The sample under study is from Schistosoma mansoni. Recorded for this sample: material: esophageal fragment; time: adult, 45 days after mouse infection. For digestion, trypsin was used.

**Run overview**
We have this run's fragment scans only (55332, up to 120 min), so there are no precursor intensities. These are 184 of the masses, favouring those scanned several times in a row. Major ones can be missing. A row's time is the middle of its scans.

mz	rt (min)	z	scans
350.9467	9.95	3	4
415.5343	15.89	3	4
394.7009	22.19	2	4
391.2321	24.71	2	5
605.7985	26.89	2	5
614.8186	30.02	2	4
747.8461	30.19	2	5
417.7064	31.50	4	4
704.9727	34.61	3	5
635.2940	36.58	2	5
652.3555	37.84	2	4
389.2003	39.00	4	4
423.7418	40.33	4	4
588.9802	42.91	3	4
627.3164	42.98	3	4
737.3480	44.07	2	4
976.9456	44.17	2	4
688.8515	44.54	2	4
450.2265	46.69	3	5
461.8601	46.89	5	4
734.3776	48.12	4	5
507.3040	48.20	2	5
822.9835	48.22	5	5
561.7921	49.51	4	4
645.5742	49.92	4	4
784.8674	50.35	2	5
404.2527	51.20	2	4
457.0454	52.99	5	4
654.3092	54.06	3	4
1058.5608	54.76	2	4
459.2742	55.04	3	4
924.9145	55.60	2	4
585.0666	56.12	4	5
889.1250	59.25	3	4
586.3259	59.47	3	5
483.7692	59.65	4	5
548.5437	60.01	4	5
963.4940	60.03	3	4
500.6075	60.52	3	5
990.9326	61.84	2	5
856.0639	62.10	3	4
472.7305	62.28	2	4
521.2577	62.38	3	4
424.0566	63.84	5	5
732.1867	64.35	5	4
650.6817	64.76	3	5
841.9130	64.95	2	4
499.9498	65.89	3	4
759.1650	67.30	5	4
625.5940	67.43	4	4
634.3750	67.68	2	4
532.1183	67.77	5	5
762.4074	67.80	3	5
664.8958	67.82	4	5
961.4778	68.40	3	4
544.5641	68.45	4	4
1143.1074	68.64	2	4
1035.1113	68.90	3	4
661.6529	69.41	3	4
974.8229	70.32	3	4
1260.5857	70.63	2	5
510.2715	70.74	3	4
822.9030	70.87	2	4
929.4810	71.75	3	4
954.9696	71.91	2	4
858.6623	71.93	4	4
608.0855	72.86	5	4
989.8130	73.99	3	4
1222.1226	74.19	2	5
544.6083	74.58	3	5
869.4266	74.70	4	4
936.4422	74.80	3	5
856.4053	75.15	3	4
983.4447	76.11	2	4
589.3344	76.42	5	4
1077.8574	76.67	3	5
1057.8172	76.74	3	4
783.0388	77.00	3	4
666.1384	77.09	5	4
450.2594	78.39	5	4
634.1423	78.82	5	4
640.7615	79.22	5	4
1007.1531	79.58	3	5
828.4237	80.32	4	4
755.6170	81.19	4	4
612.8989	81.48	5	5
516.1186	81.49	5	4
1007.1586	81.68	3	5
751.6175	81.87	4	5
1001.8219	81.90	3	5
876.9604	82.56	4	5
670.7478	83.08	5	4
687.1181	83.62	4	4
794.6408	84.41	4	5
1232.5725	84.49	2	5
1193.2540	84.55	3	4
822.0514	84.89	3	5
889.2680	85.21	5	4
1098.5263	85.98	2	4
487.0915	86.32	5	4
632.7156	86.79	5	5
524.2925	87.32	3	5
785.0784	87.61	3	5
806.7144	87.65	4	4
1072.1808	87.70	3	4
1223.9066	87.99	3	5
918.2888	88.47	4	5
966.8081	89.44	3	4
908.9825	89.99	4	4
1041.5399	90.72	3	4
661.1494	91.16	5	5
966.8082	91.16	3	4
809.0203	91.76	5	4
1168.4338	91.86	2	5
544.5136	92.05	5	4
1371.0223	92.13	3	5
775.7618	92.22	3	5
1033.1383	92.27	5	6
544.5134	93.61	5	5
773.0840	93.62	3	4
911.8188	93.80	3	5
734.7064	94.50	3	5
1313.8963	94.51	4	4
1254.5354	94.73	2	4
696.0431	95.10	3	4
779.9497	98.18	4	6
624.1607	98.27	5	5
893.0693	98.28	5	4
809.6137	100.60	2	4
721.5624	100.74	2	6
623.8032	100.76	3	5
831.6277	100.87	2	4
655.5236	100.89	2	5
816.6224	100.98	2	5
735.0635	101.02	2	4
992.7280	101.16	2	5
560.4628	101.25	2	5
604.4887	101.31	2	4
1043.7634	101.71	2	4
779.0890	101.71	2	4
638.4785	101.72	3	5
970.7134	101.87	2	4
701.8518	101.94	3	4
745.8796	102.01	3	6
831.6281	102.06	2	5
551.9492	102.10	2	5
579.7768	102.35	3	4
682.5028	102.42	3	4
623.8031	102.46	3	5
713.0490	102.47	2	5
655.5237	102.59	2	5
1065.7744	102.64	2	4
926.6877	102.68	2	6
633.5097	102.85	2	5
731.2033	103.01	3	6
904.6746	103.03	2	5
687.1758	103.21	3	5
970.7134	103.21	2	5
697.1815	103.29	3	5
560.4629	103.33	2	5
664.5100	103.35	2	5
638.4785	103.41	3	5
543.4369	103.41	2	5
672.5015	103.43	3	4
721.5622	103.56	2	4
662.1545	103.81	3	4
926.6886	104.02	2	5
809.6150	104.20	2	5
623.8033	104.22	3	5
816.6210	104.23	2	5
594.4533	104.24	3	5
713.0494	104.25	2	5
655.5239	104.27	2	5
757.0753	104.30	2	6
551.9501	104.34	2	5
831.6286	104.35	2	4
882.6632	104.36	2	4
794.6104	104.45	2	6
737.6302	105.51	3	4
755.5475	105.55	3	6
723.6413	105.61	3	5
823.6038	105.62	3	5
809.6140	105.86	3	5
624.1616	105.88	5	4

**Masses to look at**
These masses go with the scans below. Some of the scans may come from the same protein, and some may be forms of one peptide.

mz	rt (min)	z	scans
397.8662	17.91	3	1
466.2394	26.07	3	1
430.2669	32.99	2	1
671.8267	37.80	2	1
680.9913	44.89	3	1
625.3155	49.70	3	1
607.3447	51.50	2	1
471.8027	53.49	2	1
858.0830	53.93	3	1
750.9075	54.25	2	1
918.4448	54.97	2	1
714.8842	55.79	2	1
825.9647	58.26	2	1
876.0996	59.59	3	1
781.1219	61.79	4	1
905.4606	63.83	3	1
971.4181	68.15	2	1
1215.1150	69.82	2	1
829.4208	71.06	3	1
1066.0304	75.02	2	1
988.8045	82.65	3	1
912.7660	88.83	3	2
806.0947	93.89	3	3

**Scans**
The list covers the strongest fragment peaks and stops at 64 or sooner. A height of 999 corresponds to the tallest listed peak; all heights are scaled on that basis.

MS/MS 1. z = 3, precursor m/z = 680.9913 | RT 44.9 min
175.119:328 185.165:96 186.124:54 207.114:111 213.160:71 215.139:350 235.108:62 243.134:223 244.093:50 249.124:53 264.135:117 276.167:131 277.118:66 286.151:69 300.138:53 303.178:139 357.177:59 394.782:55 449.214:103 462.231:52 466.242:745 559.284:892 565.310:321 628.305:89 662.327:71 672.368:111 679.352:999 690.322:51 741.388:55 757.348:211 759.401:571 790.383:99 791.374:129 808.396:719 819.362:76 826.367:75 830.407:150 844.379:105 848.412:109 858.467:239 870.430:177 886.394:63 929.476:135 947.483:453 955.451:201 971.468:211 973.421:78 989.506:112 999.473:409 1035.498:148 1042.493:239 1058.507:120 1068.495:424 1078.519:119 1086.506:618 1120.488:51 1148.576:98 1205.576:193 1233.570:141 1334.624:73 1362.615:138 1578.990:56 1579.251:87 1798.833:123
What it could be:
  LENLRDEESFENVYQR (prob. 99%)
Ions assigned:
175.119:328[y1] 185.165:96[?] 186.124:54[?] 207.114:111[internal SF-CO] 213.160:71[?] 215.139:350[a2] 235.108:62[internal SF] 243.134:223[b2] 244.093:50[internal EN] 249.124:53[internal FE-CO] 264.135:117[?] 276.167:131[?] 277.118:66[internal FE] 286.151:69[y2-NH3] 300.138:53[?] 303.178:139[y2] 357.177:59[b3] 394.782:55[?] 449.214:103[y3-NH3] 462.231:52[?] 466.242:745[y3] 559.284:892[?] 565.310:321[y4] 628.305:89[?] 662.327:71[y5-NH3] 672.368:111[?] 679.352:999[y5] 690.322:51[?] 741.388:55[b6] 757.348:211[?] 759.401:571[?] 790.383:99[y6-H2O] 791.374:129[y6-NH3] 808.396:719[y6] 819.362:76[?] 826.367:75[?] 830.407:150[?] 844.379:105[?] 848.412:109[?] 858.467:239[?] 870.430:177[b7] 886.394:63[?] 929.476:135[?] 947.483:453[?] 955.451:201[?] 971.468:211[?] 973.421:78[?] 989.506:112[?] 999.473:409[b8] 1035.498:148[?] 1042.493:239[y8] 1058.507:120[a9] 1068.495:424[b9-H2O] 1078.519:119[?] 1086.506:618[b9] 1120.488:51[?] 1148.576:98[?] 1205.576:193[a10] 1233.570:141[b10] 1334.624:73[a11] 1362.615:138[b11] 1578.990:56[?] 1579.251:87[?] 1798.833:123[y14]

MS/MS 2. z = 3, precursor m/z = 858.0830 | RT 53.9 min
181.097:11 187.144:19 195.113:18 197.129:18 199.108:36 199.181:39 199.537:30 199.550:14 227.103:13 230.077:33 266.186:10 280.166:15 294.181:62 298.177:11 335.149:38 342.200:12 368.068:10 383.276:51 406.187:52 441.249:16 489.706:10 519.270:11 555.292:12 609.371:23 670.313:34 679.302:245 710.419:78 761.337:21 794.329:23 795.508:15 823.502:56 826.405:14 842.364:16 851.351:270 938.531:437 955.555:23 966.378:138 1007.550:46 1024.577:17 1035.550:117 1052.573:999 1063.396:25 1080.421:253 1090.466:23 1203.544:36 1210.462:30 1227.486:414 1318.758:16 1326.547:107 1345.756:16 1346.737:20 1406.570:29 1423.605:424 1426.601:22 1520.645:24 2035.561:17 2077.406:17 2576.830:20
What it could be:
  LLRPETIDNPPVFNDGDC[+57.0215]LAC[+57.0215]R (prob. 99%)
Ions assigned:
181.097:11[?] 187.144:19[?] 195.113:18[internal PP] 197.129:18[internal PV] 199.108:36[internal PE-CO] 199.181:39[a2] 199.537:30[?] 199.550:14[?] 227.103:13[internal PE] 230.077:33[internal DN] 266.186:10[?] 280.166:15[?] 294.181:62[internal PPV] 298.177:11[?] 335.149:38[y2] 342.200:12[?] 368.068:10[?] 383.276:51[b3] 406.187:52[y3] 441.249:16[internal PPVF] 489.706:10[?] 519.270:11[y4] 555.292:12[internal PPVFN] 609.371:23[b5] 670.313:34[?] 679.302:245[y5] 710.419:78[b6] 761.337:21[?] 794.329:23[y6] 795.508:15[a7] 823.502:56[b7] 826.405:14[?] 842.364:16[?] 851.351:270[y7] 938.531:437[b8] 955.555:23[?] 966.378:138[y8] 1007.550:46[?] 1024.577:17[a9] 1035.550:117[b9-NH3] 1052.573:999[b9] 1063.396:25[y9-NH3] 1080.421:253[y9] 1090.466:23[?] 1203.544:36[?] 1210.462:30[y10-NH3] 1227.486:414[y10] 1318.758:16[?] 1326.547:107[y11] 1345.756:16[b12] 1346.737:20[?] 1406.570:29[y12-NH3] 1423.605:424[y12] 1426.601:22[?] 1520.645:24[?] 2035.561:17[?] 2077.406:17[?] 2576.830:20[?]

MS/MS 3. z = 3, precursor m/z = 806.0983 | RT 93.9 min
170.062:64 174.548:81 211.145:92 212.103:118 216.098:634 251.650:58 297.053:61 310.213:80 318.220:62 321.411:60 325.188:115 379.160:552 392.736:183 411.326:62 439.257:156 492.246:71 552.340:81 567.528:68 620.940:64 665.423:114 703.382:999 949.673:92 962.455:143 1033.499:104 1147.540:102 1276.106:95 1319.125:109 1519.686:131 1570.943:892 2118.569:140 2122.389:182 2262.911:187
What it could be:
  TNYLPIVELLLNAGSDPNIMTK (prob. 90%)
Ions assigned:
170.062:64[?] 174.548:81[?] 211.145:92[internal LP] 212.103:118[internal PN] 216.098:634[b2] 251.650:58[?] 297.053:61[?] 310.213:80[internal PIV] 318.220:62[?] 321.411:60[?] 325.188:115[internal PNI] 379.160:552[b3] 392.736:183[?] 411.326:62[?] 439.257:156[internal PIVE] 492.246:71[b4] 552.340:81[internal PIVEL] 567.528:68[?] 620.940:64[?] 665.423:114[internal PIVELL] 703.382:999[y6] 949.673:92[?] 962.455:143[y9] 1033.499:104[y10] 1147.540:102[y11] 1276.106:95[?] 1319.125:109[?] 1519.686:131[?] 1570.943:892[?] 2118.569:140[?] 2122.389:182[?] 2262.911:187[?]

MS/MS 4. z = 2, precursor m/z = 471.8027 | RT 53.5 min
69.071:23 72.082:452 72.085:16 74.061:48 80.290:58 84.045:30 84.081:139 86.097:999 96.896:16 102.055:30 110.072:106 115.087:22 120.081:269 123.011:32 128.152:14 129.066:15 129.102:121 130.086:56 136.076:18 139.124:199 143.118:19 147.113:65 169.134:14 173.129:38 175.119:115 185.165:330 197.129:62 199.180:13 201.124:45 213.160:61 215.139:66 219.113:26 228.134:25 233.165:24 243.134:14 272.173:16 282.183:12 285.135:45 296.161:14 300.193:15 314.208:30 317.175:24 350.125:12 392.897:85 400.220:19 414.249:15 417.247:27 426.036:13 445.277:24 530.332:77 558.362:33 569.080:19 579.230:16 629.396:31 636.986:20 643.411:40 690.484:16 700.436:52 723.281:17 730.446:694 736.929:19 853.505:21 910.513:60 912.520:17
What it could be:
  VISLLLER (prob. 98%)
Ions assigned:
69.071:23[?] 72.082:452[imm. V] 72.085:16[?] 74.061:48[?] 80.290:58[?] 84.045:30[imm. E-H2O] 84.081:139[?] 86.097:999[imm. L/I] 96.896:16[?] 102.055:30[imm. E] 110.072:106[?] 115.087:22[?] 120.081:269[?] 123.011:32[?] 128.152:14[?] 129.066:15[?] 129.102:121[?] 130.086:56[?] 136.076:18[?] 139.124:199[?] 143.118:19[?] 147.113:65[?] 169.134:14[?] 173.129:38[internal IS-CO] 175.119:115[y1] 185.165:330[a2] 197.129:62[?] 199.180:13[?] 201.124:45[internal IS] 213.160:61[b2] 215.139:66[internal LE-CO] 219.113:26[?] 228.134:25[?] 233.165:24[?] 243.134:14[internal LE] 272.173:16[?] 282.183:12[b3-H2O] 285.135:45[?] 296.161:14[?] 300.193:15[b3] 314.208:30[internal ISL] 317.175:24[?] 350.125:12[?] 392.897:85[?] 400.220:19[y3-NH3] 414.249:15[?] 417.247:27[y3] 426.036:13[?] 445.277:24[?] 530.332:77[y4] 558.362:33[?] 569.080:19[?] 579.230:16[?] 629.396:31[?] 636.986:20[?] 643.411:40[y5] 690.484:16[?] 700.436:52[?] 723.281:17[?] 730.446:694[y6] 736.929:19[?] 853.505:21[?] 910.513:60[?] 912.520:17[?]

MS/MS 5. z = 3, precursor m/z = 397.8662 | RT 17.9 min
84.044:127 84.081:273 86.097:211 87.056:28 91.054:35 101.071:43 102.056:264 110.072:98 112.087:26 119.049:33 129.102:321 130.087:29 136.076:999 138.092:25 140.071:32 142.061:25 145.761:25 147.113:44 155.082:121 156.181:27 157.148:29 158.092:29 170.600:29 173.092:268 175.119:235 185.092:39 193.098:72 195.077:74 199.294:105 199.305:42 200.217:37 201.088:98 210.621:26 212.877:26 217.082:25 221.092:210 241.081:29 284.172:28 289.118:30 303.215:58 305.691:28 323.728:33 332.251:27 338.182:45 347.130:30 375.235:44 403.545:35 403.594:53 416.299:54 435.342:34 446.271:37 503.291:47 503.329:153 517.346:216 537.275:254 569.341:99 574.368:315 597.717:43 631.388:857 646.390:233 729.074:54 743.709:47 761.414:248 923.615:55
What it could be:
  AEETDETLKR (prob. 99%)
Ions assigned:
84.044:127[imm. E-H2O] 84.081:273[imm. K-NH3] 86.097:211[imm. L/I] 87.056:28[?] 91.054:35[?] 101.071:43[?] 102.056:264[imm. E] 110.072:98[?] 112.087:26[imm. R-NH3] 119.049:33[?] 129.102:321[?] 130.087:29[?] 136.076:999[?] 138.092:25[?] 140.071:32[?] 142.061:25[?] 145.761:25[?] 147.113:44[?] 155.082:121[?] 156.181:27[?] 157.148:29[?] 158.092:29[y1-NH3] 170.600:29[?] 173.092:268[a2] 175.119:235[y1] 185.092:39[?] 193.098:72[?] 195.077:74[?] 199.294:105[?] 199.305:42[?] 200.217:37[?] 201.088:98[b2] 210.621:26[?] 212.877:26[?] 217.082:25[?] 221.092:210[?] 241.081:29[?] 284.172:28[?] 289.118:30[?] 303.215:58[y2] 305.691:28[?] 323.728:33[?] 332.251:27[?] 338.182:45[?] 347.130:30[?] 375.235:44[?] 403.545:35[?] 403.594:53[?] 416.299:54[y3] 435.342:34[?] 446.271:37[?] 503.291:47[?] 503.329:153[?] 517.346:216[y4] 537.275:254[?] 569.341:99[?] 574.368:315[?] 597.717:43[?] 631.388:857[?] 646.390:233[y5] 729.074:54[?] 743.709:47[?] 761.414:248[y6] 923.615:55[?]

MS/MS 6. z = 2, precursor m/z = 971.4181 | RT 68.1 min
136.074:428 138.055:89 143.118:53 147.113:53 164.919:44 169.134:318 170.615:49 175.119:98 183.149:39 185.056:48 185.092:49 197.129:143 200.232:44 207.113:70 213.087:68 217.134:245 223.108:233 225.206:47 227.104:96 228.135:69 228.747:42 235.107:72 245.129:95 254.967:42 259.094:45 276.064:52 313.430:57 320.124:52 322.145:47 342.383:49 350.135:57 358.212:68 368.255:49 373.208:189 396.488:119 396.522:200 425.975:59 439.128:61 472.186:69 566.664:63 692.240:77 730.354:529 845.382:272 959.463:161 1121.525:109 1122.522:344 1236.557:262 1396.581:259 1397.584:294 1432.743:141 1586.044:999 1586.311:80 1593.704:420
What it could be:
  YADPVC[+57.0215]DYIDASSYFR (prob. 99%)
Ions assigned:
136.074:428[imm. Y] 138.055:89[?] 143.118:53[?] 147.113:53[?] 164.919:44[?] 169.134:318[?] 170.615:49[?] 175.119:98[y1] 183.149:39[?] 185.056:48[?] 185.092:49[?] 197.129:143[?] 200.232:44[?] 207.113:70[a2] 213.087:68[?] 217.134:245[?] 223.108:233[?] 225.206:47[?] 227.104:96[?] 228.135:69[?] 228.747:42[?] 235.107:72[b2] 245.129:95[?] 254.967:42[?] 259.094:45[?] 276.064:52[?] 313.430:57[?] 320.124:52[?] 322.145:47[?] 342.383:49[?] 350.135:57[b3] 358.212:68[?] 368.255:49[?] 373.208:189[?] 396.488:119[?] 396.522:200[?] 425.975:59[?] 439.128:61[internal C[+57.0215]DY] 472.186:69[internal DPVC[+57.0215]] 566.664:63[?] 692.240:77[?] 730.354:529[y6] 845.382:272[y7] 959.463:161[?] 1121.525:109[y9] 1122.522:344[?] 1236.557:262[y10] 1396.581:259[y11] 1397.584:294[y11 isotope] 1432.743:141[?] 1586.044:999[?] 1586.311:80[?] 1593.704:420[?]

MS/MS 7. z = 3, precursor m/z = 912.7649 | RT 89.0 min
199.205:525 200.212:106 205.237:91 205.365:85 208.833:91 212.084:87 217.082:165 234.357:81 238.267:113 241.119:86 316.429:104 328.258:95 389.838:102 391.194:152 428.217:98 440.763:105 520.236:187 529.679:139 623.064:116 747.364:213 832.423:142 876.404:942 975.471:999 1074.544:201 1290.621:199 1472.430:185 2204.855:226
What it could be:
  VFGETLGQVEADAESEVVEQVESER (prob. 90%)
Ions assigned:
199.205:525[?] 200.212:106[?] 205.237:91[?] 205.365:85[?] 208.833:91[?] 212.084:87[?] 217.082:165[internal ES] 234.357:81[?] 238.267:113[?] 241.119:86[?] 316.429:104[?] 328.258:95[?] 389.838:102[?] 391.194:152[y3] 428.217:98[internal QVEA] 440.763:105[?] 520.236:187[y4] 529.679:139[?] 623.064:116[?] 747.364:213[y6] 832.423:142[b8] 876.404:942[y7] 975.471:999[y8] 1074.544:201[y9] 1290.621:199[y11] 1472.430:185[?] 2204.855:226[?]

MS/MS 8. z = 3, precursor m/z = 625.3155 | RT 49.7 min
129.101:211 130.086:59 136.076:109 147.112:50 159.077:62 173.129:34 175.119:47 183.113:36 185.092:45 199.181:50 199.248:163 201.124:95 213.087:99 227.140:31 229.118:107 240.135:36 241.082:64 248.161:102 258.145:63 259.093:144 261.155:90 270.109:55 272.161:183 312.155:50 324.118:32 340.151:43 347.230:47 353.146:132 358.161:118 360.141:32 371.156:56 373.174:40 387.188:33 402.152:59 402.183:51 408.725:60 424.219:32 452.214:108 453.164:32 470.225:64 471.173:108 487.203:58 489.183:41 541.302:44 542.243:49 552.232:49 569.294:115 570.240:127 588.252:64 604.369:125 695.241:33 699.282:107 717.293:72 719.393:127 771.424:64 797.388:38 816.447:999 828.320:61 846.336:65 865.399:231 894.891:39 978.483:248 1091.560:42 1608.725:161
What it could be:
  ETEEVEEVLPDGTVVTK (prob. 99%)
Ions assigned:
129.101:211[y1-H2O] 130.086:59[y1-NH3] 136.076:109[?] 147.112:50[y1] 159.077:62[?] 173.129:34[?] 175.119:47[?] 183.113:36[?] 185.092:45[?] 199.181:50[?] 199.248:163[?] 201.124:95[?] 213.087:99[b2-H2O] 227.140:31[?] 229.118:107[?] 240.135:36[internal GTV-H2O] 241.082:64[?] 248.161:102[y2] 258.145:63[internal GTV] 259.093:144[?] 261.155:90[?] 270.109:55[internal PDG] 272.161:183[?] 312.155:50[?] 324.118:32[?] 340.151:43[internal EEV-H2O] 347.230:47[y3] 353.146:132[?] 358.161:118[internal EEV] 360.141:32[b3] 371.156:56[internal PDGT] 373.174:40[internal DGTV] 387.188:33[?] 402.152:59[?] 402.183:51[?] 408.725:60[y8 2+] 424.219:32[?] 452.214:108[?] 453.164:32[?] 470.225:64[internal PDGTV] 471.173:108[b4-H2O] 487.203:58[internal EEVE] 489.183:41[b4] 541.302:44[?] 542.243:49[?] 552.232:49[?] 569.294:115[internal PDGTVV] 570.240:127[b5-H2O] 588.252:64[b5] 604.369:125[y6] 695.241:33[?] 699.282:107[b6-H2O] 717.293:72[b6] 719.393:127[y7] 771.424:64[?] 797.388:38[?] 816.447:999[y8] 828.320:61[b7-H2O] 846.336:65[b7] 865.399:231[?] 894.891:39[?] 978.483:248[?] 1091.560:42[?] 1608.725:161[?]

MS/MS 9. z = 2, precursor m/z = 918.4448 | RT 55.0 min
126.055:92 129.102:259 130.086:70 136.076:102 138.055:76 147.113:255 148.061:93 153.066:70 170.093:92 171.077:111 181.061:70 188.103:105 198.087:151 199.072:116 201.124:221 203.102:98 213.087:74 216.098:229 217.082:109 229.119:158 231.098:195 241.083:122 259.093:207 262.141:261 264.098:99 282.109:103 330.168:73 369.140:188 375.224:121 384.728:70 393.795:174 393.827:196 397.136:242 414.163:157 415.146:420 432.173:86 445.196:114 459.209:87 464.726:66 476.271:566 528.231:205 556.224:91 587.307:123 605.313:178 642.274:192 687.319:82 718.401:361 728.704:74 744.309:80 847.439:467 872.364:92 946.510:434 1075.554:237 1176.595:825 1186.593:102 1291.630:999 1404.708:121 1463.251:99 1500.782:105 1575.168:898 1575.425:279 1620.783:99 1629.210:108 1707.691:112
What it could be:
  QSTDLDTEVELETLDK (prob. 99%)
Ions assigned:
126.055:92[?] 129.102:259[y1-H2O] 130.086:70[y1-NH3] 136.076:102[?] 138.055:76[?] 147.113:255[y1] 148.061:93[?] 153.066:70[?] 170.093:92[?] 171.077:111[?] 181.061:70[?] 188.103:105[a2] 198.087:151[b2-H2O] 199.072:116[b2-NH3] 201.124:221[internal DL-CO] 203.102:98[internal TE-CO] 213.087:74[internal TE-H2O] 216.098:229[b2] 217.082:109[internal TD] 229.119:158[internal DL] 231.098:195[internal TE] 241.083:122[?] 259.093:207[?] 262.141:261[y2] 264.098:99[?] 282.109:103[?] 330.168:73[internal TDL] 369.140:188[?] 375.224:121[y3] 384.728:70[?] 393.795:174[?] 393.827:196[?] 397.136:242[?] 414.163:157[b4-H2O] 415.146:420[b4-NH3] 432.173:86[b4] 445.196:114[internal TDLD] 459.209:87[internal LDTE] 464.726:66[?] 476.271:566[y4] 528.231:205[b5-NH3] 556.224:91[?] 587.307:123[y5-H2O] 605.313:178[y5] 642.274:192[b6-H2O] 687.319:82[?] 718.401:361[y6] 728.704:74[?] 744.309:80[b7-NH3] 847.439:467[y7] 872.364:92[b8-H2O] 946.510:434[y8] 1075.554:237[y9] 1176.595:825[y10] 1186.593:102[?] 1291.630:999[y11] 1404.708:121[y12] 1463.251:99[?] 1500.782:105[?] 1575.168:898[?] 1575.425:279[?] 1620.783:99[y14] 1629.210:108[?] 1707.691:112[?]

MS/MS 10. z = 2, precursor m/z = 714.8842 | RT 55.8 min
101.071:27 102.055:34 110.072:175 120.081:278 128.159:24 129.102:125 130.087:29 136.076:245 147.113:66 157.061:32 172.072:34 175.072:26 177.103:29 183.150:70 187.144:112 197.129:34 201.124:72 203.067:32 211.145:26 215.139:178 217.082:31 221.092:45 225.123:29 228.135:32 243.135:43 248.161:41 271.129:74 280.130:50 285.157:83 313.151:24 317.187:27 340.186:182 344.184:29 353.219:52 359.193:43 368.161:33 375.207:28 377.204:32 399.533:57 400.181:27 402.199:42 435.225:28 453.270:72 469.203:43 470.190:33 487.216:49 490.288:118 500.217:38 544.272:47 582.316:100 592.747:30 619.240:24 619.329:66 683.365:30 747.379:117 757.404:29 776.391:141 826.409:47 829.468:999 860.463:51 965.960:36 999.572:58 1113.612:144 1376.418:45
What it could be:
  SDINGLPIELETK (prob. 99%)
Ions assigned:
101.071:27[?] 102.055:34[imm. E] 110.072:175[?] 120.081:278[?] 128.159:24[?] 129.102:125[y1-H2O] 130.087:29[y1-NH3] 136.076:245[?] 147.113:66[y1] 157.061:32[?] 172.072:34[?] 175.072:26[a2] 177.103:29[?] 183.150:70[?] 187.144:112[?] 197.129:34[?] 201.124:72[?] 203.067:32[b2] 211.145:26[?] 215.139:178[?] 217.082:31[?] 221.092:45[?] 225.123:29[?] 228.135:32[?] 243.135:43[?] 248.161:41[y2] 271.129:74[?] 280.130:50[?] 285.157:83[internal ING] 313.151:24[?] 317.187:27[?] 340.186:182[internal PIE] 344.184:29[internal LET] 353.219:52[?] 359.193:43[y3-H2O] 368.161:33[?] 375.207:28[?] 377.204:32[y3] 399.533:57[?] 400.181:27[internal DING] 402.199:42[?] 435.225:28[?] 453.270:72[internal LPIE] 469.203:43[b5-H2O] 470.190:33[b5-NH3] 487.216:49[b5] 490.288:118[y4] 500.217:38[?] 544.272:47[?] 582.316:100[internal PIELE] 592.747:30[?] 619.240:24[?] 619.329:66[y5] 683.365:30[internal PIELET] 747.379:117[?] 757.404:29[?] 776.391:141[?] 826.409:47[?] 829.468:999[y7] 860.463:51[?] 965.960:36[?] 999.572:58[y9] 1113.612:144[y10] 1376.418:45[?]

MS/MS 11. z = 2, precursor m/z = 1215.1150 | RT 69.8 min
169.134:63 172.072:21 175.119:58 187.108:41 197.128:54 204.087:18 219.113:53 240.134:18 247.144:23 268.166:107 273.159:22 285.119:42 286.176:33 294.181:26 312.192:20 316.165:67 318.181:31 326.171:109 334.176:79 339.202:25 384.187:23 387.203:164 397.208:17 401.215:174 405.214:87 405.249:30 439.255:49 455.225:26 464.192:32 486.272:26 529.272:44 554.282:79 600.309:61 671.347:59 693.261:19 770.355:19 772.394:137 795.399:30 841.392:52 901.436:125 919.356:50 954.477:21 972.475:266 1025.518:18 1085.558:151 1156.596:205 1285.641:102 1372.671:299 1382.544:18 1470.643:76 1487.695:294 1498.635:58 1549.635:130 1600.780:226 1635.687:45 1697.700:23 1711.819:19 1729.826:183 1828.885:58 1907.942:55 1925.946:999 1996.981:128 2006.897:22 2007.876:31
What it could be:
  VSVFAPVELDSEALAETAAQPER (prob. 99%)
Ions assigned:
169.134:63[internal PV-CO] 172.072:21[?] 175.119:58[y1] 187.108:41[b2] 197.128:54[internal PV] 204.087:18[?] 219.113:53[internal FA] 240.134:18[?] 247.144:23[internal VF] 268.166:107[b3-H2O] 273.159:22[?] 285.119:42[?] 286.176:33[b3] 294.181:26[?] 312.192:20[?] 316.165:67[internal FAP] 318.181:31[internal VFA] 326.171:109[internal PVE] 334.176:79[internal SVF] 339.202:25[?] 384.187:23[y3-NH3] 387.203:164[?] 397.208:17[internal APVE] 401.215:174[y3] 405.214:87[internal SVFA] 405.249:30[?] 439.255:49[internal PVEL] 455.225:26[?] 464.192:32[?] 486.272:26[b5-H2O] 529.272:44[y4] 554.282:79[internal PVELD] 600.309:61[y5] 671.347:59[y6] 693.261:19[?] 770.355:19[?] 772.394:137[y7] 795.399:30[?] 841.392:52[?] 901.436:125[y8] 919.356:50[?] 954.477:21[?] 972.475:266[y9] 1025.518:18[?] 1085.558:151[y10] 1156.596:205[y11] 1285.641:102[y12] 1372.671:299[y13] 1382.544:18[?] 1470.643:76[?] 1487.695:294[y14] 1498.635:58[?] 1549.635:130[?] 1600.780:226[y15] 1635.687:45[?] 1697.700:23[?] 1711.819:19[y16-H2O] 1729.826:183[y16] 1828.885:58[y17] 1907.942:55[y18-H2O] 1925.946:999[y18] 1996.981:128[y19] 2006.897:22[?] 2007.876:31[?]

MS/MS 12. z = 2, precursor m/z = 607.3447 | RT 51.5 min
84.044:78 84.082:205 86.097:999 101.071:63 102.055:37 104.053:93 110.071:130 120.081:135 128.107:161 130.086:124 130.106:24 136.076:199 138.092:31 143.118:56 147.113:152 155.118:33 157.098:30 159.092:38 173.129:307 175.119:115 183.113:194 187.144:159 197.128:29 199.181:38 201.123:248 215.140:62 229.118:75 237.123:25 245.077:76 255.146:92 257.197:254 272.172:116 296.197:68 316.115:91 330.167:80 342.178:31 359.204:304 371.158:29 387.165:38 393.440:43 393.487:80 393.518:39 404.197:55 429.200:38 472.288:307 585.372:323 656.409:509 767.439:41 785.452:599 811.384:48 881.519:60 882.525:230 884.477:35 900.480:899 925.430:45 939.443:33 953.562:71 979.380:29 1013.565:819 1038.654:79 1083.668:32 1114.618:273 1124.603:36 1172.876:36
What it could be:
  VTLDEALISPR (prob. 99%)
Ions assigned:
84.044:78[imm. E-H2O] 84.082:205[?] 86.097:999[imm. L/I] 101.071:63[?] 102.055:37[imm. E] 104.053:93[?] 110.071:130[?] 120.081:135[?] 128.107:161[?] 130.086:124[?] 130.106:24[?] 136.076:199[?] 138.092:31[?] 143.118:56[?] 147.113:152[?] 155.118:33[?] 157.098:30[?] 159.092:38[?] 173.129:307[a2] 175.119:115[y1] 183.113:194[b2-H2O] 187.144:159[internal TL-CO] 197.128:29[internal TL-H2O] 199.181:38[?] 201.123:248[b2] 215.140:62[internal TL] 229.118:75[internal LD] 237.123:25[?] 245.077:76[internal DE] 255.146:92[y2-NH3] 257.197:254[?] 272.172:116[y2] 296.197:68[b3-H2O] 316.115:91[internal DEA] 330.167:80[internal TLD] 342.178:31[y3-NH3] 359.204:304[y3] 371.158:29[?] 387.165:38[?] 393.440:43[?] 393.487:80[?] 393.518:39[?] 404.197:55[?] 429.200:38[internal LDEA] 472.288:307[y4] 585.372:323[y5] 656.409:509[y6] 767.439:41[y7-H2O] 785.452:599[y7] 811.384:48[?] 881.519:60[?] 882.525:230[?] 884.477:35[?] 900.480:899[y8] 925.430:45[?] 939.443:33[?] 953.562:71[?] 979.380:29[?] 1013.565:819[y9] 1038.654:79[?] 1083.668:32[?] 1114.618:273[y10] 1124.603:36[?] 1172.876:36[?]

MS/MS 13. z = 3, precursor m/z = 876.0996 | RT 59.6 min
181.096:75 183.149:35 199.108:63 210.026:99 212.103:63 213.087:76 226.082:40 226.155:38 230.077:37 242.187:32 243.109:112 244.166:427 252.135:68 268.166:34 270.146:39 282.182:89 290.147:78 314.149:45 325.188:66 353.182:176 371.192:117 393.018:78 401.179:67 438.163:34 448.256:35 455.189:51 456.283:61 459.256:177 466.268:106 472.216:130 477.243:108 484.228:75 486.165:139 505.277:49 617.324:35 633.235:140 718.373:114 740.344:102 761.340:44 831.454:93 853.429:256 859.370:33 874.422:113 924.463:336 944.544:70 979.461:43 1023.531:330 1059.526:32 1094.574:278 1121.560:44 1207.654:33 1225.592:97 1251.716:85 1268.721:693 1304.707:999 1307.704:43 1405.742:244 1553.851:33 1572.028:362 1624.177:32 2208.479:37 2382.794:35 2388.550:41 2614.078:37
What it could be:
  SANQALSTEDGFTPLAVALQQGHDR (prob. 99%)
Ions assigned:
181.096:75[?] 183.149:35[?] 199.108:63[?] 210.026:99[?] 212.103:63[?] 213.087:76[?] 226.082:40[?] 226.155:38[?] 230.077:37[?] 242.187:32[?] 243.109:112[?] 244.166:427[?] 252.135:68[?] 268.166:34[?] 270.146:39[?] 282.182:89[internal PLA] 290.147:78[y2] 314.149:45[internal ANQ] 325.188:66[?] 353.182:176[?] 371.192:117[?] 393.018:78[?] 401.179:67[b4] 438.163:34[?] 448.256:35[?] 455.189:51[b5-NH3] 456.283:61[?] 459.256:177[?] 466.268:106[?] 472.216:130[b5] 477.243:108[?] 484.228:75[y4] 486.165:139[?] 505.277:49[?] 617.324:35[?] 633.235:140[?] 718.373:114[?] 740.344:102[y6] 761.340:44[?] 831.454:93[?] 853.429:256[y7] 859.370:33[?] 874.422:113[?] 924.463:336[y8] 944.544:70[?] 979.461:43[?] 1023.531:330[y9] 1059.526:32[?] 1094.574:278[y10] 1121.560:44[?] 1207.654:33[y11] 1225.592:97[?] 1251.716:85[?] 1268.721:693[?] 1304.707:999[y12] 1307.704:43[?] 1405.742:244[?] 1553.851:33[?] 1572.028:362[?] 1624.177:32[?] 2208.479:37[?] 2382.794:35[?] 2388.550:41[?] 2614.078:37[?]
Likely interfering peptide: PTATLPNILITGTPGTGK [z=2] - b2 199.11, b3 270.15, b4 371.19, y5 459.26, y7 617.32, y8 718.37, y9 831.45, y10 944.54, y13 1268.72

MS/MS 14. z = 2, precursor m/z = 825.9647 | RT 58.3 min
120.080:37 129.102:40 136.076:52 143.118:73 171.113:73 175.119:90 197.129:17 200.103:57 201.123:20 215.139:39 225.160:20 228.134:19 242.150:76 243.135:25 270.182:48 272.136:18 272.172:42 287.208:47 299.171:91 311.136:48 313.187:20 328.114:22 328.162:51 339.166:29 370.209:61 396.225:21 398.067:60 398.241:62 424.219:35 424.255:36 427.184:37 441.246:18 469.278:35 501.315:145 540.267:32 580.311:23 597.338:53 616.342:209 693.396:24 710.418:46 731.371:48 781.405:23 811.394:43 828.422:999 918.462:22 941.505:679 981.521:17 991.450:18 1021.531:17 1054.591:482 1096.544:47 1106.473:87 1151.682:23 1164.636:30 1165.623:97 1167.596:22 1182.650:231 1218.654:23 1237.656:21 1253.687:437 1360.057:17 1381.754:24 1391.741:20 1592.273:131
What it could be:
  VGLQAQIIPDDVINR (prob. 99%)
Ions assigned:
120.080:37[?] 129.102:40[a2] 136.076:52[?] 143.118:73[internal GL-CO] 171.113:73[internal GL] 175.119:90[y1] 197.129:17[?] 200.103:57[internal QA] 201.123:20[?] 215.139:39[?] 225.160:20[?] 228.134:19[internal IN] 242.150:76[internal LQ] 243.135:25[?] 270.182:48[b3] 272.136:18[y2-NH3] 272.172:42[?] 287.208:47[?] 299.171:91[internal GLQ] 311.136:48[?] 313.187:20[internal LQA] 328.114:22[internal PDD] 328.162:51[internal QAQ] 339.166:29[?] 370.209:61[internal GLQA] 396.225:21[?] 398.067:60[?] 398.241:62[b4] 424.219:35[?] 424.255:36[?] 427.184:37[internal PDDV] 441.246:18[internal LQAQ] 469.278:35[b5] 501.315:145[y4] 540.267:32[internal PDDVI] 580.311:23[b6-NH3] 597.338:53[b6] 616.342:209[y5] 693.396:24[b7-NH3] 710.418:46[b7] 731.371:48[y6] 781.405:23[?] 811.394:43[y7-NH3] 828.422:999[y7] 918.462:22[?] 941.505:679[y8] 981.521:17[?] 991.450:18[?] 1021.531:17[?] 1054.591:482[y9] 1096.544:47[?] 1106.473:87[?] 1151.682:23[?] 1164.636:30[y10-H2O] 1165.623:97[y10-NH3] 1167.596:22[?] 1182.650:231[y10] 1218.654:23[?] 1237.656:21[?] 1253.687:437[y11] 1360.057:17[?] 1381.754:24[y12] 1391.741:20[?] 1592.273:131[?]

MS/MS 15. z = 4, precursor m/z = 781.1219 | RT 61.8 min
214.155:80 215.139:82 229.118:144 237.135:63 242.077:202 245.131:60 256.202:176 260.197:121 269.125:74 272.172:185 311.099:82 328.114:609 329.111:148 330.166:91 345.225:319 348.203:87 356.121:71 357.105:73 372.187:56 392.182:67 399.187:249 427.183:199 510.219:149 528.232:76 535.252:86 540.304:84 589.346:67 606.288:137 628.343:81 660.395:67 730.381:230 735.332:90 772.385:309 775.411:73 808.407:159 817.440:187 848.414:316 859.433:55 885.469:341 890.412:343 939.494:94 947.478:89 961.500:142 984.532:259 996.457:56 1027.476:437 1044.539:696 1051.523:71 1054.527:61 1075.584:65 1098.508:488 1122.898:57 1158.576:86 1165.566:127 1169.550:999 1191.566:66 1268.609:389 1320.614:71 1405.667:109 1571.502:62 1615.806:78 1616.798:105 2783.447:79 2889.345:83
What it could be:
  N[+0.9840]GSNPDDVTIDYLTPLHVAAHC[+57.0215]GNVDVAR (prob. 75%)
  NGSN[+0.9840]PDDVTIDYLTPLHVAAHC[+57.0215]GNVDVAR (prob. 15%)
Ions assigned for the leading candidate:
214.155:80[?] 215.139:82[?] 229.118:144[?] 237.135:63[?] 242.077:202[b3-H2O] 245.131:60[?] 256.202:176[?] 260.197:121[?] 269.125:74[?] 272.172:185[?] 311.099:82[?] 328.114:609[internal PDD] 329.111:148[?] 330.166:91[internal TID] 345.225:319[y3] 348.203:87[internal PLH] 356.121:71[b4-H2O] 357.105:73[b4-NH3] 372.187:56[?] 392.182:67[internal IDY] 399.187:249[?] 427.183:199[internal PDDV] 510.219:149[?] 528.232:76[internal PDDVT] 535.252:86[?] 540.304:84[?] 589.346:67[internal PLHVAA] 606.288:137[?] 628.343:81[?] 660.395:67[?] 730.381:230[y7] 735.332:90[?] 772.385:309[?] 775.411:73[?] 808.407:159[y15 2+] 817.440:187[?] 848.414:316[?] 859.433:55[?] 885.469:341[?] 890.412:343[y8] 939.494:94[?] 947.478:89[?] 961.500:142[?] 984.532:259[?] 996.457:56[?] 1027.476:437[y9] 1044.539:696[?] 1051.523:71[?] 1054.527:61[y19 2+] 1075.584:65[?] 1098.508:488[y10] 1122.898:57[?] 1158.576:86[?] 1165.566:127[?] 1169.550:999[y11] 1191.566:66[?] 1268.609:389[y12] 1320.614:71[?] 1405.667:109[y13] 1571.502:62[?] 1615.806:78[y15] 1616.798:105[y15 isotope] 2783.447:79[?] 2889.345:83[?]

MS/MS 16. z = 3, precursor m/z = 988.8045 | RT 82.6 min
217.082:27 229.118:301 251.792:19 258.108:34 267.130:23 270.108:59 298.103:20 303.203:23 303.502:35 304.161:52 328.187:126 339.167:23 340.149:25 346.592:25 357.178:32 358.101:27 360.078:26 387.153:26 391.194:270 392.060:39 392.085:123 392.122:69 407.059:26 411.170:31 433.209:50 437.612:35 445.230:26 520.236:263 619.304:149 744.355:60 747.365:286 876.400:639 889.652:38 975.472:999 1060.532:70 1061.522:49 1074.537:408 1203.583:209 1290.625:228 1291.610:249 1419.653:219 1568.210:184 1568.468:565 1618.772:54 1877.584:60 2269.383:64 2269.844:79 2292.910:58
Against scan 7, the neutral mass is about 228.12 Da heavier. Recurring here: scan 7's y3, y4, y6, y7, y8, y9 and y11. Shifted by that mass: that scan's b8 to 1060.53 (b10 here).
What it could be:
  VEVFGETLGQVEADAESEVVEQVESER (prob. 99%)
Ions assigned:
217.082:27[internal ES] 229.118:301[b2] 251.792:19[?] 258.108:34[internal EQ] 267.130:23[?] 270.108:59[?] 298.103:20[?] 303.203:23[?] 303.502:35[?] 304.161:52[y2] 328.187:126[b3] 339.167:23[internal QVE-H2O] 340.149:25[?] 346.592:25[?] 357.178:32[internal QVE] 358.101:27[?] 360.078:26[?] 387.153:26[internal EADA] 391.194:270[y3] 392.060:39[?] 392.085:123[?] 392.122:69[?] 407.059:26[?] 411.170:31[?] 433.209:50[internal EVFG] 437.612:35[?] 445.230:26[?] 520.236:263[y4] 619.304:149[y5] 744.355:60[b7-H2O] 747.365:286[y6] 876.400:639[y7] 889.652:38[?] 975.472:999[y8] 1060.532:70[b10] 1061.522:49[?] 1074.537:408[y9] 1203.583:209[y10] 1290.625:228[y11] 1291.610:249[?] 1419.653:219[y12] 1568.210:184[?] 1568.468:565[?] 1618.772:54[?] 1877.584:60[?] 2269.383:64[?] 2269.844:79[?] 2292.910:58[?]

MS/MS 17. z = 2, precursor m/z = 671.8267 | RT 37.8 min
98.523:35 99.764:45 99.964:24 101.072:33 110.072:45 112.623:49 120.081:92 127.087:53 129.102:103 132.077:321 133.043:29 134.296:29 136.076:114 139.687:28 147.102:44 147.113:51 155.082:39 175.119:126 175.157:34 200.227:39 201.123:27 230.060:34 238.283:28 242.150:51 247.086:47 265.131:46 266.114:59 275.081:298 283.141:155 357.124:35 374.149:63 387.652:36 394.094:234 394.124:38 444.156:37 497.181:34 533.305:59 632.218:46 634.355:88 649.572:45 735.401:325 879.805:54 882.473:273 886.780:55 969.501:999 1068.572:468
What it could be:
  NC[+57.0215]VSFTTTVSAR (prob. 99%)
Ions assigned:
98.523:35[?] 99.764:45[?] 99.964:24[?] 101.072:33[?] 110.072:45[?] 112.623:49[?] 120.081:92[imm. F] 127.087:53[?] 129.102:103[?] 132.077:321[?] 133.043:29[imm. C(cam)] 134.296:29[?] 136.076:114[?] 139.687:28[?] 147.102:44[?] 147.113:51[?] 155.082:39[?] 175.119:126[y1] 175.157:34[?] 200.227:39[?] 201.123:27[internal TV] 230.060:34[?] 238.283:28[?] 242.150:51[?] 247.086:47[a2] 265.131:46[?] 266.114:59[?] 275.081:298[b2] 283.141:155[?] 357.124:35[b3-NH3] 374.149:63[b3] 387.652:36[?] 394.094:234[?] 394.124:38[?] 444.156:37[b4-NH3] 497.181:34[?] 533.305:59[y5] 632.218:46[?] 634.355:88[y6] 649.572:45[?] 735.401:325[y7] 879.805:54[?] 882.473:273[y8] 886.780:55[?] 969.501:999[y9] 1068.572:468[y10]

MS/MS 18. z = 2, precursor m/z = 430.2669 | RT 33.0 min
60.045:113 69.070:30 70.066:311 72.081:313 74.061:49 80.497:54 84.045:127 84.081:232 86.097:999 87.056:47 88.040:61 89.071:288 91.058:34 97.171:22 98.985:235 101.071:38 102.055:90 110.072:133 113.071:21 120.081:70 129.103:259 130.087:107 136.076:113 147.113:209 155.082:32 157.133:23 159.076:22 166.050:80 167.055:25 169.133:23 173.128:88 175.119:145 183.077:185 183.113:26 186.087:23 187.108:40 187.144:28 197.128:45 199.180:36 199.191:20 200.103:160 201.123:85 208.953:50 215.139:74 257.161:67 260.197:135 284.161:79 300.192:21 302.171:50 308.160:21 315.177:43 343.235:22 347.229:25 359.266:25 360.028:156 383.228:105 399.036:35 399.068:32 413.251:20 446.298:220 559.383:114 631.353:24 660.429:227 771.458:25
What it could be:
  AQTISVLK (prob. 99%)
Ions assigned:
60.045:113[imm. S] 69.070:30[?] 70.066:311[?] 72.081:313[imm. V] 74.061:49[imm. T] 80.497:54[?] 84.045:127[imm. Q-NH3] 84.081:232[imm. K-NH3] 86.097:999[imm. L/I] 87.056:47[?] 88.040:61[?] 89.071:288[?] 91.058:34[?] 97.171:22[?] 98.985:235[?] 101.071:38[imm. Q] 102.055:90[?] 110.072:133[?] 113.071:21[?] 120.081:70[?] 129.103:259[y1-H2O] 130.087:107[y1-NH3] 136.076:113[?] 147.113:209[y1] 155.082:32[?] 157.133:23[?] 159.076:22[?] 166.050:80[?] 167.055:25[?] 169.133:23[?] 173.128:88[internal IS-CO] 175.119:145[?] 183.077:185[b2-NH3] 183.113:26[internal IS-H2O] 186.087:23[?] 187.108:40[internal SV] 187.144:28[?] 197.128:45[?] 199.180:36[?] 199.191:20[?] 200.103:160[b2] 201.123:85[internal IS] 208.953:50[?] 215.139:74[y4-NH3 2+] 257.161:67[?] 260.197:135[y2] 284.161:79[internal TIS-H2O] 300.192:21[internal ISV] 302.171:50[internal TIS] 308.160:21[?] 315.177:43[?] 343.235:22[?] 347.229:25[?] 359.266:25[y3] 360.028:156[?] 383.228:105[?] 399.036:35[?] 399.068:32[?] 413.251:20[?] 446.298:220[y4] 559.383:114[y5] 631.353:24[?] 660.429:227[y6] 771.458:25[y7-NH3]

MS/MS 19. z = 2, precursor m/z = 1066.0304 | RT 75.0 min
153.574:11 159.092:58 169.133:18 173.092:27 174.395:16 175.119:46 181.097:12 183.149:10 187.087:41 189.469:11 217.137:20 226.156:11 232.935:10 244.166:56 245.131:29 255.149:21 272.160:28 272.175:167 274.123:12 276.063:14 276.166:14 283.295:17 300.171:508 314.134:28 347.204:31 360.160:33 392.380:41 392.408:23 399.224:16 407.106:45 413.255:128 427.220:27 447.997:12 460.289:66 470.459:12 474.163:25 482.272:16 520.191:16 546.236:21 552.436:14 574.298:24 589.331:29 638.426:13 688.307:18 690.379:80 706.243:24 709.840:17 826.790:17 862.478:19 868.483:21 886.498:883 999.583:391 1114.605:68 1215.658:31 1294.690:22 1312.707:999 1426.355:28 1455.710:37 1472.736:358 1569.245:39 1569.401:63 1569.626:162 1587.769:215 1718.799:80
What it could be:
  LWLMDC[+57.0215]PTDIPVTELATR (prob. 99%)
Ions assigned:
153.574:11[?] 159.092:58[imm. W] 169.133:18[?] 173.092:27[internal AT] 174.395:16[?] 175.119:46[y1] 181.097:12[?] 183.149:10[?] 187.087:41[?] 189.469:11[?] 217.137:20[internal LM-CO] 226.156:11[?] 232.935:10[?] 244.166:56[?] 245.131:29[internal LM] 255.149:21[?] 272.160:28[?] 272.175:167[a2] 274.123:12[?] 276.063:14[internal DC[+57.0215]] 276.166:14[y2] 283.295:17[?] 300.171:508[b2] 314.134:28[internal PTD] 347.204:31[y3] 360.160:33[internal LMD] 392.380:41[?] 392.408:23[?] 399.224:16[?] 407.106:45[internal MDC[+57.0215]] 413.255:128[b3] 427.220:27[internal PTDI] 447.997:12[?] 460.289:66[y4] 470.459:12[?] 474.163:25[internal DC[+57.0215]PT] 482.272:16[?] 520.191:16[internal LMDC[+57.0215]] 546.236:21[internal WLMD] 552.436:14[?] 574.298:24[?] 589.331:29[y5] 638.426:13[?] 688.307:18[?] 690.379:80[y6] 706.243:24[?] 709.840:17[?] 826.790:17[?] 862.478:19[?] 868.483:21[y8-H2O] 886.498:883[y8] 999.583:391[y9] 1114.605:68[y10] 1215.658:31[y11] 1294.690:22[y12-H2O] 1312.707:999[y12] 1426.355:28[?] 1455.710:37[y13-NH3] 1472.736:358[y13] 1569.245:39[?] 1569.401:63[?] 1569.626:162[?] 1587.769:215[y14] 1718.799:80[y15]

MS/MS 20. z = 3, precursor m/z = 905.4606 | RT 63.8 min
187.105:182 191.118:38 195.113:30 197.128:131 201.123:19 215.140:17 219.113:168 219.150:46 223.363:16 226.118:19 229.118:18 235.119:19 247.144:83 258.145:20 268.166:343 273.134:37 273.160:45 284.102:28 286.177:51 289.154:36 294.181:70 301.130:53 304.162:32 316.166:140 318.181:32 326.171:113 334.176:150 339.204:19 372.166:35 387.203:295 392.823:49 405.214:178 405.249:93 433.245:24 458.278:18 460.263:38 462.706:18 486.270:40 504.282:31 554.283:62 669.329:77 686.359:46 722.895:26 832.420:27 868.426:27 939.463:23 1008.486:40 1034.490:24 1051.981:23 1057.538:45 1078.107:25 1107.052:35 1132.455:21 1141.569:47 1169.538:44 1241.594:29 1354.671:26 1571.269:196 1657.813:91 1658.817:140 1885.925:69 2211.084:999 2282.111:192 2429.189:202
Relative to scan 11, the neutral mass is about 285.14 Da heavier. Shared peaks include scan 11's b2 and b3. Moved by the same mass: scan 11's y1 to 460.26 (y3 here), y3 to 686.36 (y5 here), y15 to 1885.93 (y17 here), y18 to 2211.08 (y20 here), y19 to 2282.11 (y21 here).
What it could be:
  VSVFAPVELDSEALAETAAQPERER (prob. 90%)
Ions assigned:
187.105:182[b2] 191.118:38[internal FA-CO] 195.113:30[?] 197.128:131[internal PV] 201.123:19[internal VE-CO] 215.140:17[?] 219.113:168[internal FA] 219.150:46[internal VF-CO] 223.363:16[?] 226.118:19[internal QP] 229.118:18[internal VE] 235.119:19[?] 247.144:83[internal VF] 258.145:20[?] 268.166:343[b3-H2O] 273.134:37[?] 273.160:45[?] 284.102:28[?] 286.177:51[b3] 289.154:36[?] 294.181:70[?] 301.130:53[?] 304.162:32[y2] 316.166:140[internal FAP] 318.181:32[internal VFA] 326.171:113[internal PVE] 334.176:150[internal SVF] 339.204:19[?] 372.166:35[?] 387.203:295[?] 392.823:49[?] 405.214:178[internal SVFA] 405.249:93[a4] 433.245:24[b4] 458.278:18[?] 460.263:38[y3] 462.706:18[?] 486.270:40[b5-H2O] 504.282:31[b5] 554.283:62[internal PVELD] 669.329:77[y5-NH3] 686.359:46[y5] 722.895:26[?] 832.420:27[?] 868.426:27[y7-NH3] 939.463:23[y8-NH3] 1008.486:40[?] 1034.490:24[?] 1051.981:23[?] 1057.538:45[?] 1078.107:25[?] 1107.052:35[?] 1132.455:21[?] 1141.569:47[y21 2+] 1169.538:44[?] 1241.594:29[?] 1354.671:26[?] 1571.269:196[?] 1657.813:91[b16] 1658.817:140[b16 isotope] 1885.925:69[y17] 2211.084:999[y20] 2282.111:192[y21] 2429.189:202[y22]

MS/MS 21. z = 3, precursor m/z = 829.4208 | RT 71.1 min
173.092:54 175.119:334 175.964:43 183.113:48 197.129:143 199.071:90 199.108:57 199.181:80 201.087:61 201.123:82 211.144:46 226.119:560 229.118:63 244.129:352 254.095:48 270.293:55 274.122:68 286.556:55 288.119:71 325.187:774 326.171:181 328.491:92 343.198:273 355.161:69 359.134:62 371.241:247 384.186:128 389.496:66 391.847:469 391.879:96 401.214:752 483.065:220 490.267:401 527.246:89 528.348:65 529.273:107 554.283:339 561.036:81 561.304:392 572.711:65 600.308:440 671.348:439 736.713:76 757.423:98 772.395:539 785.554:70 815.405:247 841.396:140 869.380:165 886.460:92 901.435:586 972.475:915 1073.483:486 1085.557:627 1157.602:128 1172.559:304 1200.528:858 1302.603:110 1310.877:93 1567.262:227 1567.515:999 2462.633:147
Relative to scan 11, this peptide measures about 57.03 Da heavier. Recurring here: scan 11's y3, y4, y5, y6, y7, y8, y9 and y10. Moved by the same mass: that scan's b2 to 244.13, b3 to 343.20.
What it could be:
  [+57.0215]-VSVFAPVELDSEALAETAAQPER (prob. 75%)
Ions assigned:
173.092:54[internal TA] 175.119:334[y1] 175.964:43[?] 183.113:48[?] 197.129:143[internal PV] 199.071:90[?] 199.108:57[?] 199.181:80[?] 201.087:61[internal EA] 201.123:82[internal VE-CO] 211.144:46[?] 226.119:560[b2-H2O] 229.118:63[internal VE] 244.129:352[b2] 254.095:48[?] 270.293:55[?] 274.122:68[?] 286.556:55[?] 288.119:71[internal SEA] 325.187:774[b3-H2O] 326.171:181[internal PVE] 328.491:92[?] 343.198:273[b3] 355.161:69[internal QPE] 359.134:62[?] 371.241:247[?] 384.186:128[y3-NH3] 389.496:66[?] 391.847:469[?] 391.879:96[?] 401.214:752[y3] 483.065:220[?] 490.267:401[b4] 527.246:89[?] 528.348:65[?] 529.273:107[y4] 554.283:339[internal PVELD] 561.036:81[?] 561.304:392[b5] 572.711:65[?] 600.308:440[y5] 671.348:439[y6] 736.713:76[?] 757.423:98[b7] 772.395:539[y7] 785.554:70[?] 815.405:247[?] 841.396:140[?] 869.380:165[?] 886.460:92[b8] 901.435:586[y8] 972.475:915[y9] 1073.483:486[?] 1085.557:627[y10] 1157.602:128[?] 1172.559:304[?] 1200.528:858[?] 1302.603:110[?] 1310.877:93[?] 1567.262:227[?] 1567.515:999[?] 2462.633:147[?]

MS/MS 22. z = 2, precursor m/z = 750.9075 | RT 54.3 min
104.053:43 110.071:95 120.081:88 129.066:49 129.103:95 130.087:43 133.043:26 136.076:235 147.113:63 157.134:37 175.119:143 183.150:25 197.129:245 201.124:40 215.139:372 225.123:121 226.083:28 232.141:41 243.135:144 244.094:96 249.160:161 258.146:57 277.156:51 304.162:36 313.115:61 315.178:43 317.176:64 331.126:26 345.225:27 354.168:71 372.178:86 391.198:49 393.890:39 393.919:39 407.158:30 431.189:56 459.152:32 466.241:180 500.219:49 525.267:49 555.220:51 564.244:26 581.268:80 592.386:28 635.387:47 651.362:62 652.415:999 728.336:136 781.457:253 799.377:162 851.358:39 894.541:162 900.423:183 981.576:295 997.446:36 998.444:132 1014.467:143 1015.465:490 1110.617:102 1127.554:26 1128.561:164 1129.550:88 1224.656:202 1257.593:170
What it could be:
  IYNESIEPPILGR (prob. 99%)
Ions assigned:
104.053:43[?] 110.071:95[?] 120.081:88[?] 129.066:49[?] 129.103:95[?] 130.087:43[?] 133.043:26[?] 136.076:235[imm. Y] 147.113:63[?] 157.134:37[?] 175.119:143[y1] 183.150:25[?] 197.129:245[?] 201.124:40[?] 215.139:372[?] 225.123:121[?] 226.083:28[?] 232.141:41[y2] 243.135:144[?] 244.094:96[?] 249.160:161[a2] 258.146:57[?] 277.156:51[b2] 304.162:36[?] 313.115:61[internal NES-H2O] 315.178:43[?] 317.176:64[?] 331.126:26[internal NES] 345.225:27[y3] 354.168:71[?] 372.178:86[?] 391.198:49[b3] 393.890:39[?] 393.919:39[?] 407.158:30[internal YNE] 431.189:56[?] 459.152:32[?] 466.241:180[?] 500.219:49[?] 525.267:49[?] 555.220:51[?] 564.244:26[?] 581.268:80[?] 592.386:28[?] 635.387:47[y6-NH3] 651.362:62[?] 652.415:999[y6] 728.336:136[?] 781.457:253[y7] 799.377:162[?] 851.358:39[?] 894.541:162[y8] 900.423:183[?] 981.576:295[y9] 997.446:36[?] 998.444:132[?] 1014.467:143[?] 1015.465:490[?] 1110.617:102[y10] 1127.554:26[?] 1128.561:164[?] 1129.550:88[?] 1224.656:202[y11] 1257.593:170[?]
Likely interfering peptide: EIEINTAFDQYR [z=2] - b2 243.14, b3 372.18, y3 466.24, y4 581.27, y5 728.34, y6 799.38, y7 900.42, y8 1014.47, y9 1127.55

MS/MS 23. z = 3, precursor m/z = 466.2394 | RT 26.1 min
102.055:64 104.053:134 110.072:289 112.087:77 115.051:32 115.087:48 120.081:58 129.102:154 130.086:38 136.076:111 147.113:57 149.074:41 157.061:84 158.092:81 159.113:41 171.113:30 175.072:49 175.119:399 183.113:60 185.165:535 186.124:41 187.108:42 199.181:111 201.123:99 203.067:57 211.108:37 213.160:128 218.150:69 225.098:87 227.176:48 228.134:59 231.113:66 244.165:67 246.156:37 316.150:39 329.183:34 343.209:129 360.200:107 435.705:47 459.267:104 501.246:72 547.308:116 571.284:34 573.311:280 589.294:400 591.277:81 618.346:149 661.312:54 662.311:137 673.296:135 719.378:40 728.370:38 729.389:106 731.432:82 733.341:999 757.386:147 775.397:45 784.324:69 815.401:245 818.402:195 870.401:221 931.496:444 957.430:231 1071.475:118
What it could be:
  VLLNSHC[+57.0215]NVNAR (prob. 90%)
Ions assigned:
102.055:64[?] 104.053:134[?] 110.072:289[imm. H] 112.087:77[imm. R-NH3] 115.051:32[?] 115.087:48[?] 120.081:58[?] 129.102:154[?] 130.086:38[?] 136.076:111[?] 147.113:57[?] 149.074:41[?] 157.061:84[?] 158.092:81[y1-NH3] 159.113:41[?] 171.113:30[?] 175.072:49[?] 175.119:399[y1] 183.113:60[?] 185.165:535[a2] 186.124:41[?] 187.108:42[?] 199.181:111[internal LL-CO] 201.123:99[?] 203.067:57[?] 211.108:37[?] 213.160:128[b2] 218.150:69[?] 225.098:87[internal SH] 227.176:48[internal LL] 228.134:59[internal LN] 231.113:66[?] 244.165:67[?] 246.156:37[y2] 316.150:39[?] 329.183:34[?] 343.209:129[?] 360.200:107[y3] 435.705:47[y7 2+] 459.267:104[y4] 501.246:72[?] 547.308:116[?] 571.284:34[?] 573.311:280[y5] 589.294:400[?] 591.277:81[?] 618.346:149[?] 661.312:54[?] 662.311:137[?] 673.296:135[?] 719.378:40[?] 728.370:38[?] 729.389:106[?] 731.432:82[?] 733.341:999[y6] 757.386:147[?] 775.397:45[?] 784.324:69[?] 815.401:245[?] 818.402:195[?] 870.401:221[y7] 931.496:444[?] 957.430:231[y8] 1071.475:118[y9]

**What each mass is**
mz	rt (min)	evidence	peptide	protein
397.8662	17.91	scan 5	AEETDETLKR	ZU5 domain-containing protein (A0A5K4FE98)
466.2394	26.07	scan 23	VLLNSHC[+57.0215]NVNAR	ZU5 domain-containing protein (A0A5K4FE98)
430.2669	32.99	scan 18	AQTISVLK	ZU5 domain-containing protein (A0A5K4FE98)
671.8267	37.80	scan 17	NC[+57.0215]VSFTTTVSAR	ZU5 domain-containing protein (A0A5K4FE98)
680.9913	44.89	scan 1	LENLRDEESFENVYQR	ZU5 domain-containing protein (A0A5K4FE98)
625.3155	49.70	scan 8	ETEEVEEVLPDGTVVTK	ZU5 domain-containing protein (A0A5K4FE98)
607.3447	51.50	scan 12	VTLDEALISPR	ZU5 domain-containing protein (A0A5K4FE98)
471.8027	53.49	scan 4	VISLLLER	ZU5 domain-containing protein (A0A5K4FE98)
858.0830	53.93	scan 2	LLRPETIDNPPVFNDGDC[+57.0215]LAC[+57.0215]R	ZU5 domain-containing protein (A0A5K4FE98)
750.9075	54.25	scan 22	IYNESIEPPILGR	ZU5 domain-containing protein (A0A5K4FE98)
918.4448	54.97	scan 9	QSTDLDTEVELETLDK	ZU5 domain-containing protein (A0A5K4FE98)
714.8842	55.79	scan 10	SDINGLPIELETK	ZU5 domain-containing protein (A0A5K4FE98)
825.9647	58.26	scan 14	VGLQAQIIPDDVINR	ZU5 domain-containing protein (A0A5K4FE98)
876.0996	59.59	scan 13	SANQALSTEDGFTPLAVALQQGHDR	ZU5 domain-containing protein (A0A5K4FE98)
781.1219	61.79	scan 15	N[+0.9840]GSNPDDVTIDYLTPLHVAAHC[+57.0215]GNVDVAR (uncertain)	ZU5 domain-containing protein (A0A5K4FE98)
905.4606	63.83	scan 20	VSVFAPVELDSEALAETAAQPERER	a variant or close relative of ZU5 domain-containing protein (A0A5K4FE98)
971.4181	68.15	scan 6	YADPVC[+57.0215]DYIDASSYFR	Putative nuclear lim interactor-interacting factor (Nli-interacting factor) (Nli-if) (A0A3Q0KQF6)
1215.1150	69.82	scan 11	VSVFAPVELDSEALAETAAQPER	a variant or close relative of ZU5 domain-containing protein (A0A5K4FE98)
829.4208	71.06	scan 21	[+57.0215]-VSVFAPVELDSEALAETAAQPER (uncertain)	a variant or close relative of ZU5 domain-containing protein (A0A5K4FE98), if the peptide is right
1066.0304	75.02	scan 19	LWLMDC[+57.0215]PTDIPVTELATR	ZU5 domain-containing protein (A0A5K4FE98)
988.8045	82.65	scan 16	VEVFGETLGQVEADAESEVVEQVESER	ZU5 domain-containing protein (A0A5K4FE98)
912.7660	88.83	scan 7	VFGETLGQVEADAESEVVEQVESER	ZU5 domain-containing protein (A0A5K4FE98)
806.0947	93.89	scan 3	TNYLPIVELLLNAGSDPNIMTK	ZU5 domain-containing protein (A0A5K4FE98)

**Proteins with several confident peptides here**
- Scans 1, 2, 3, 4, 5, 7, 8, 9, 10, 11, 12, 13, 14, 15, 16, 17, 18, 19, 20, 22 and 23: 21 peptides of ZU5 domain-containing protein (A0A5K4FE98) or of its close relatives. Scan 21 may belong here too.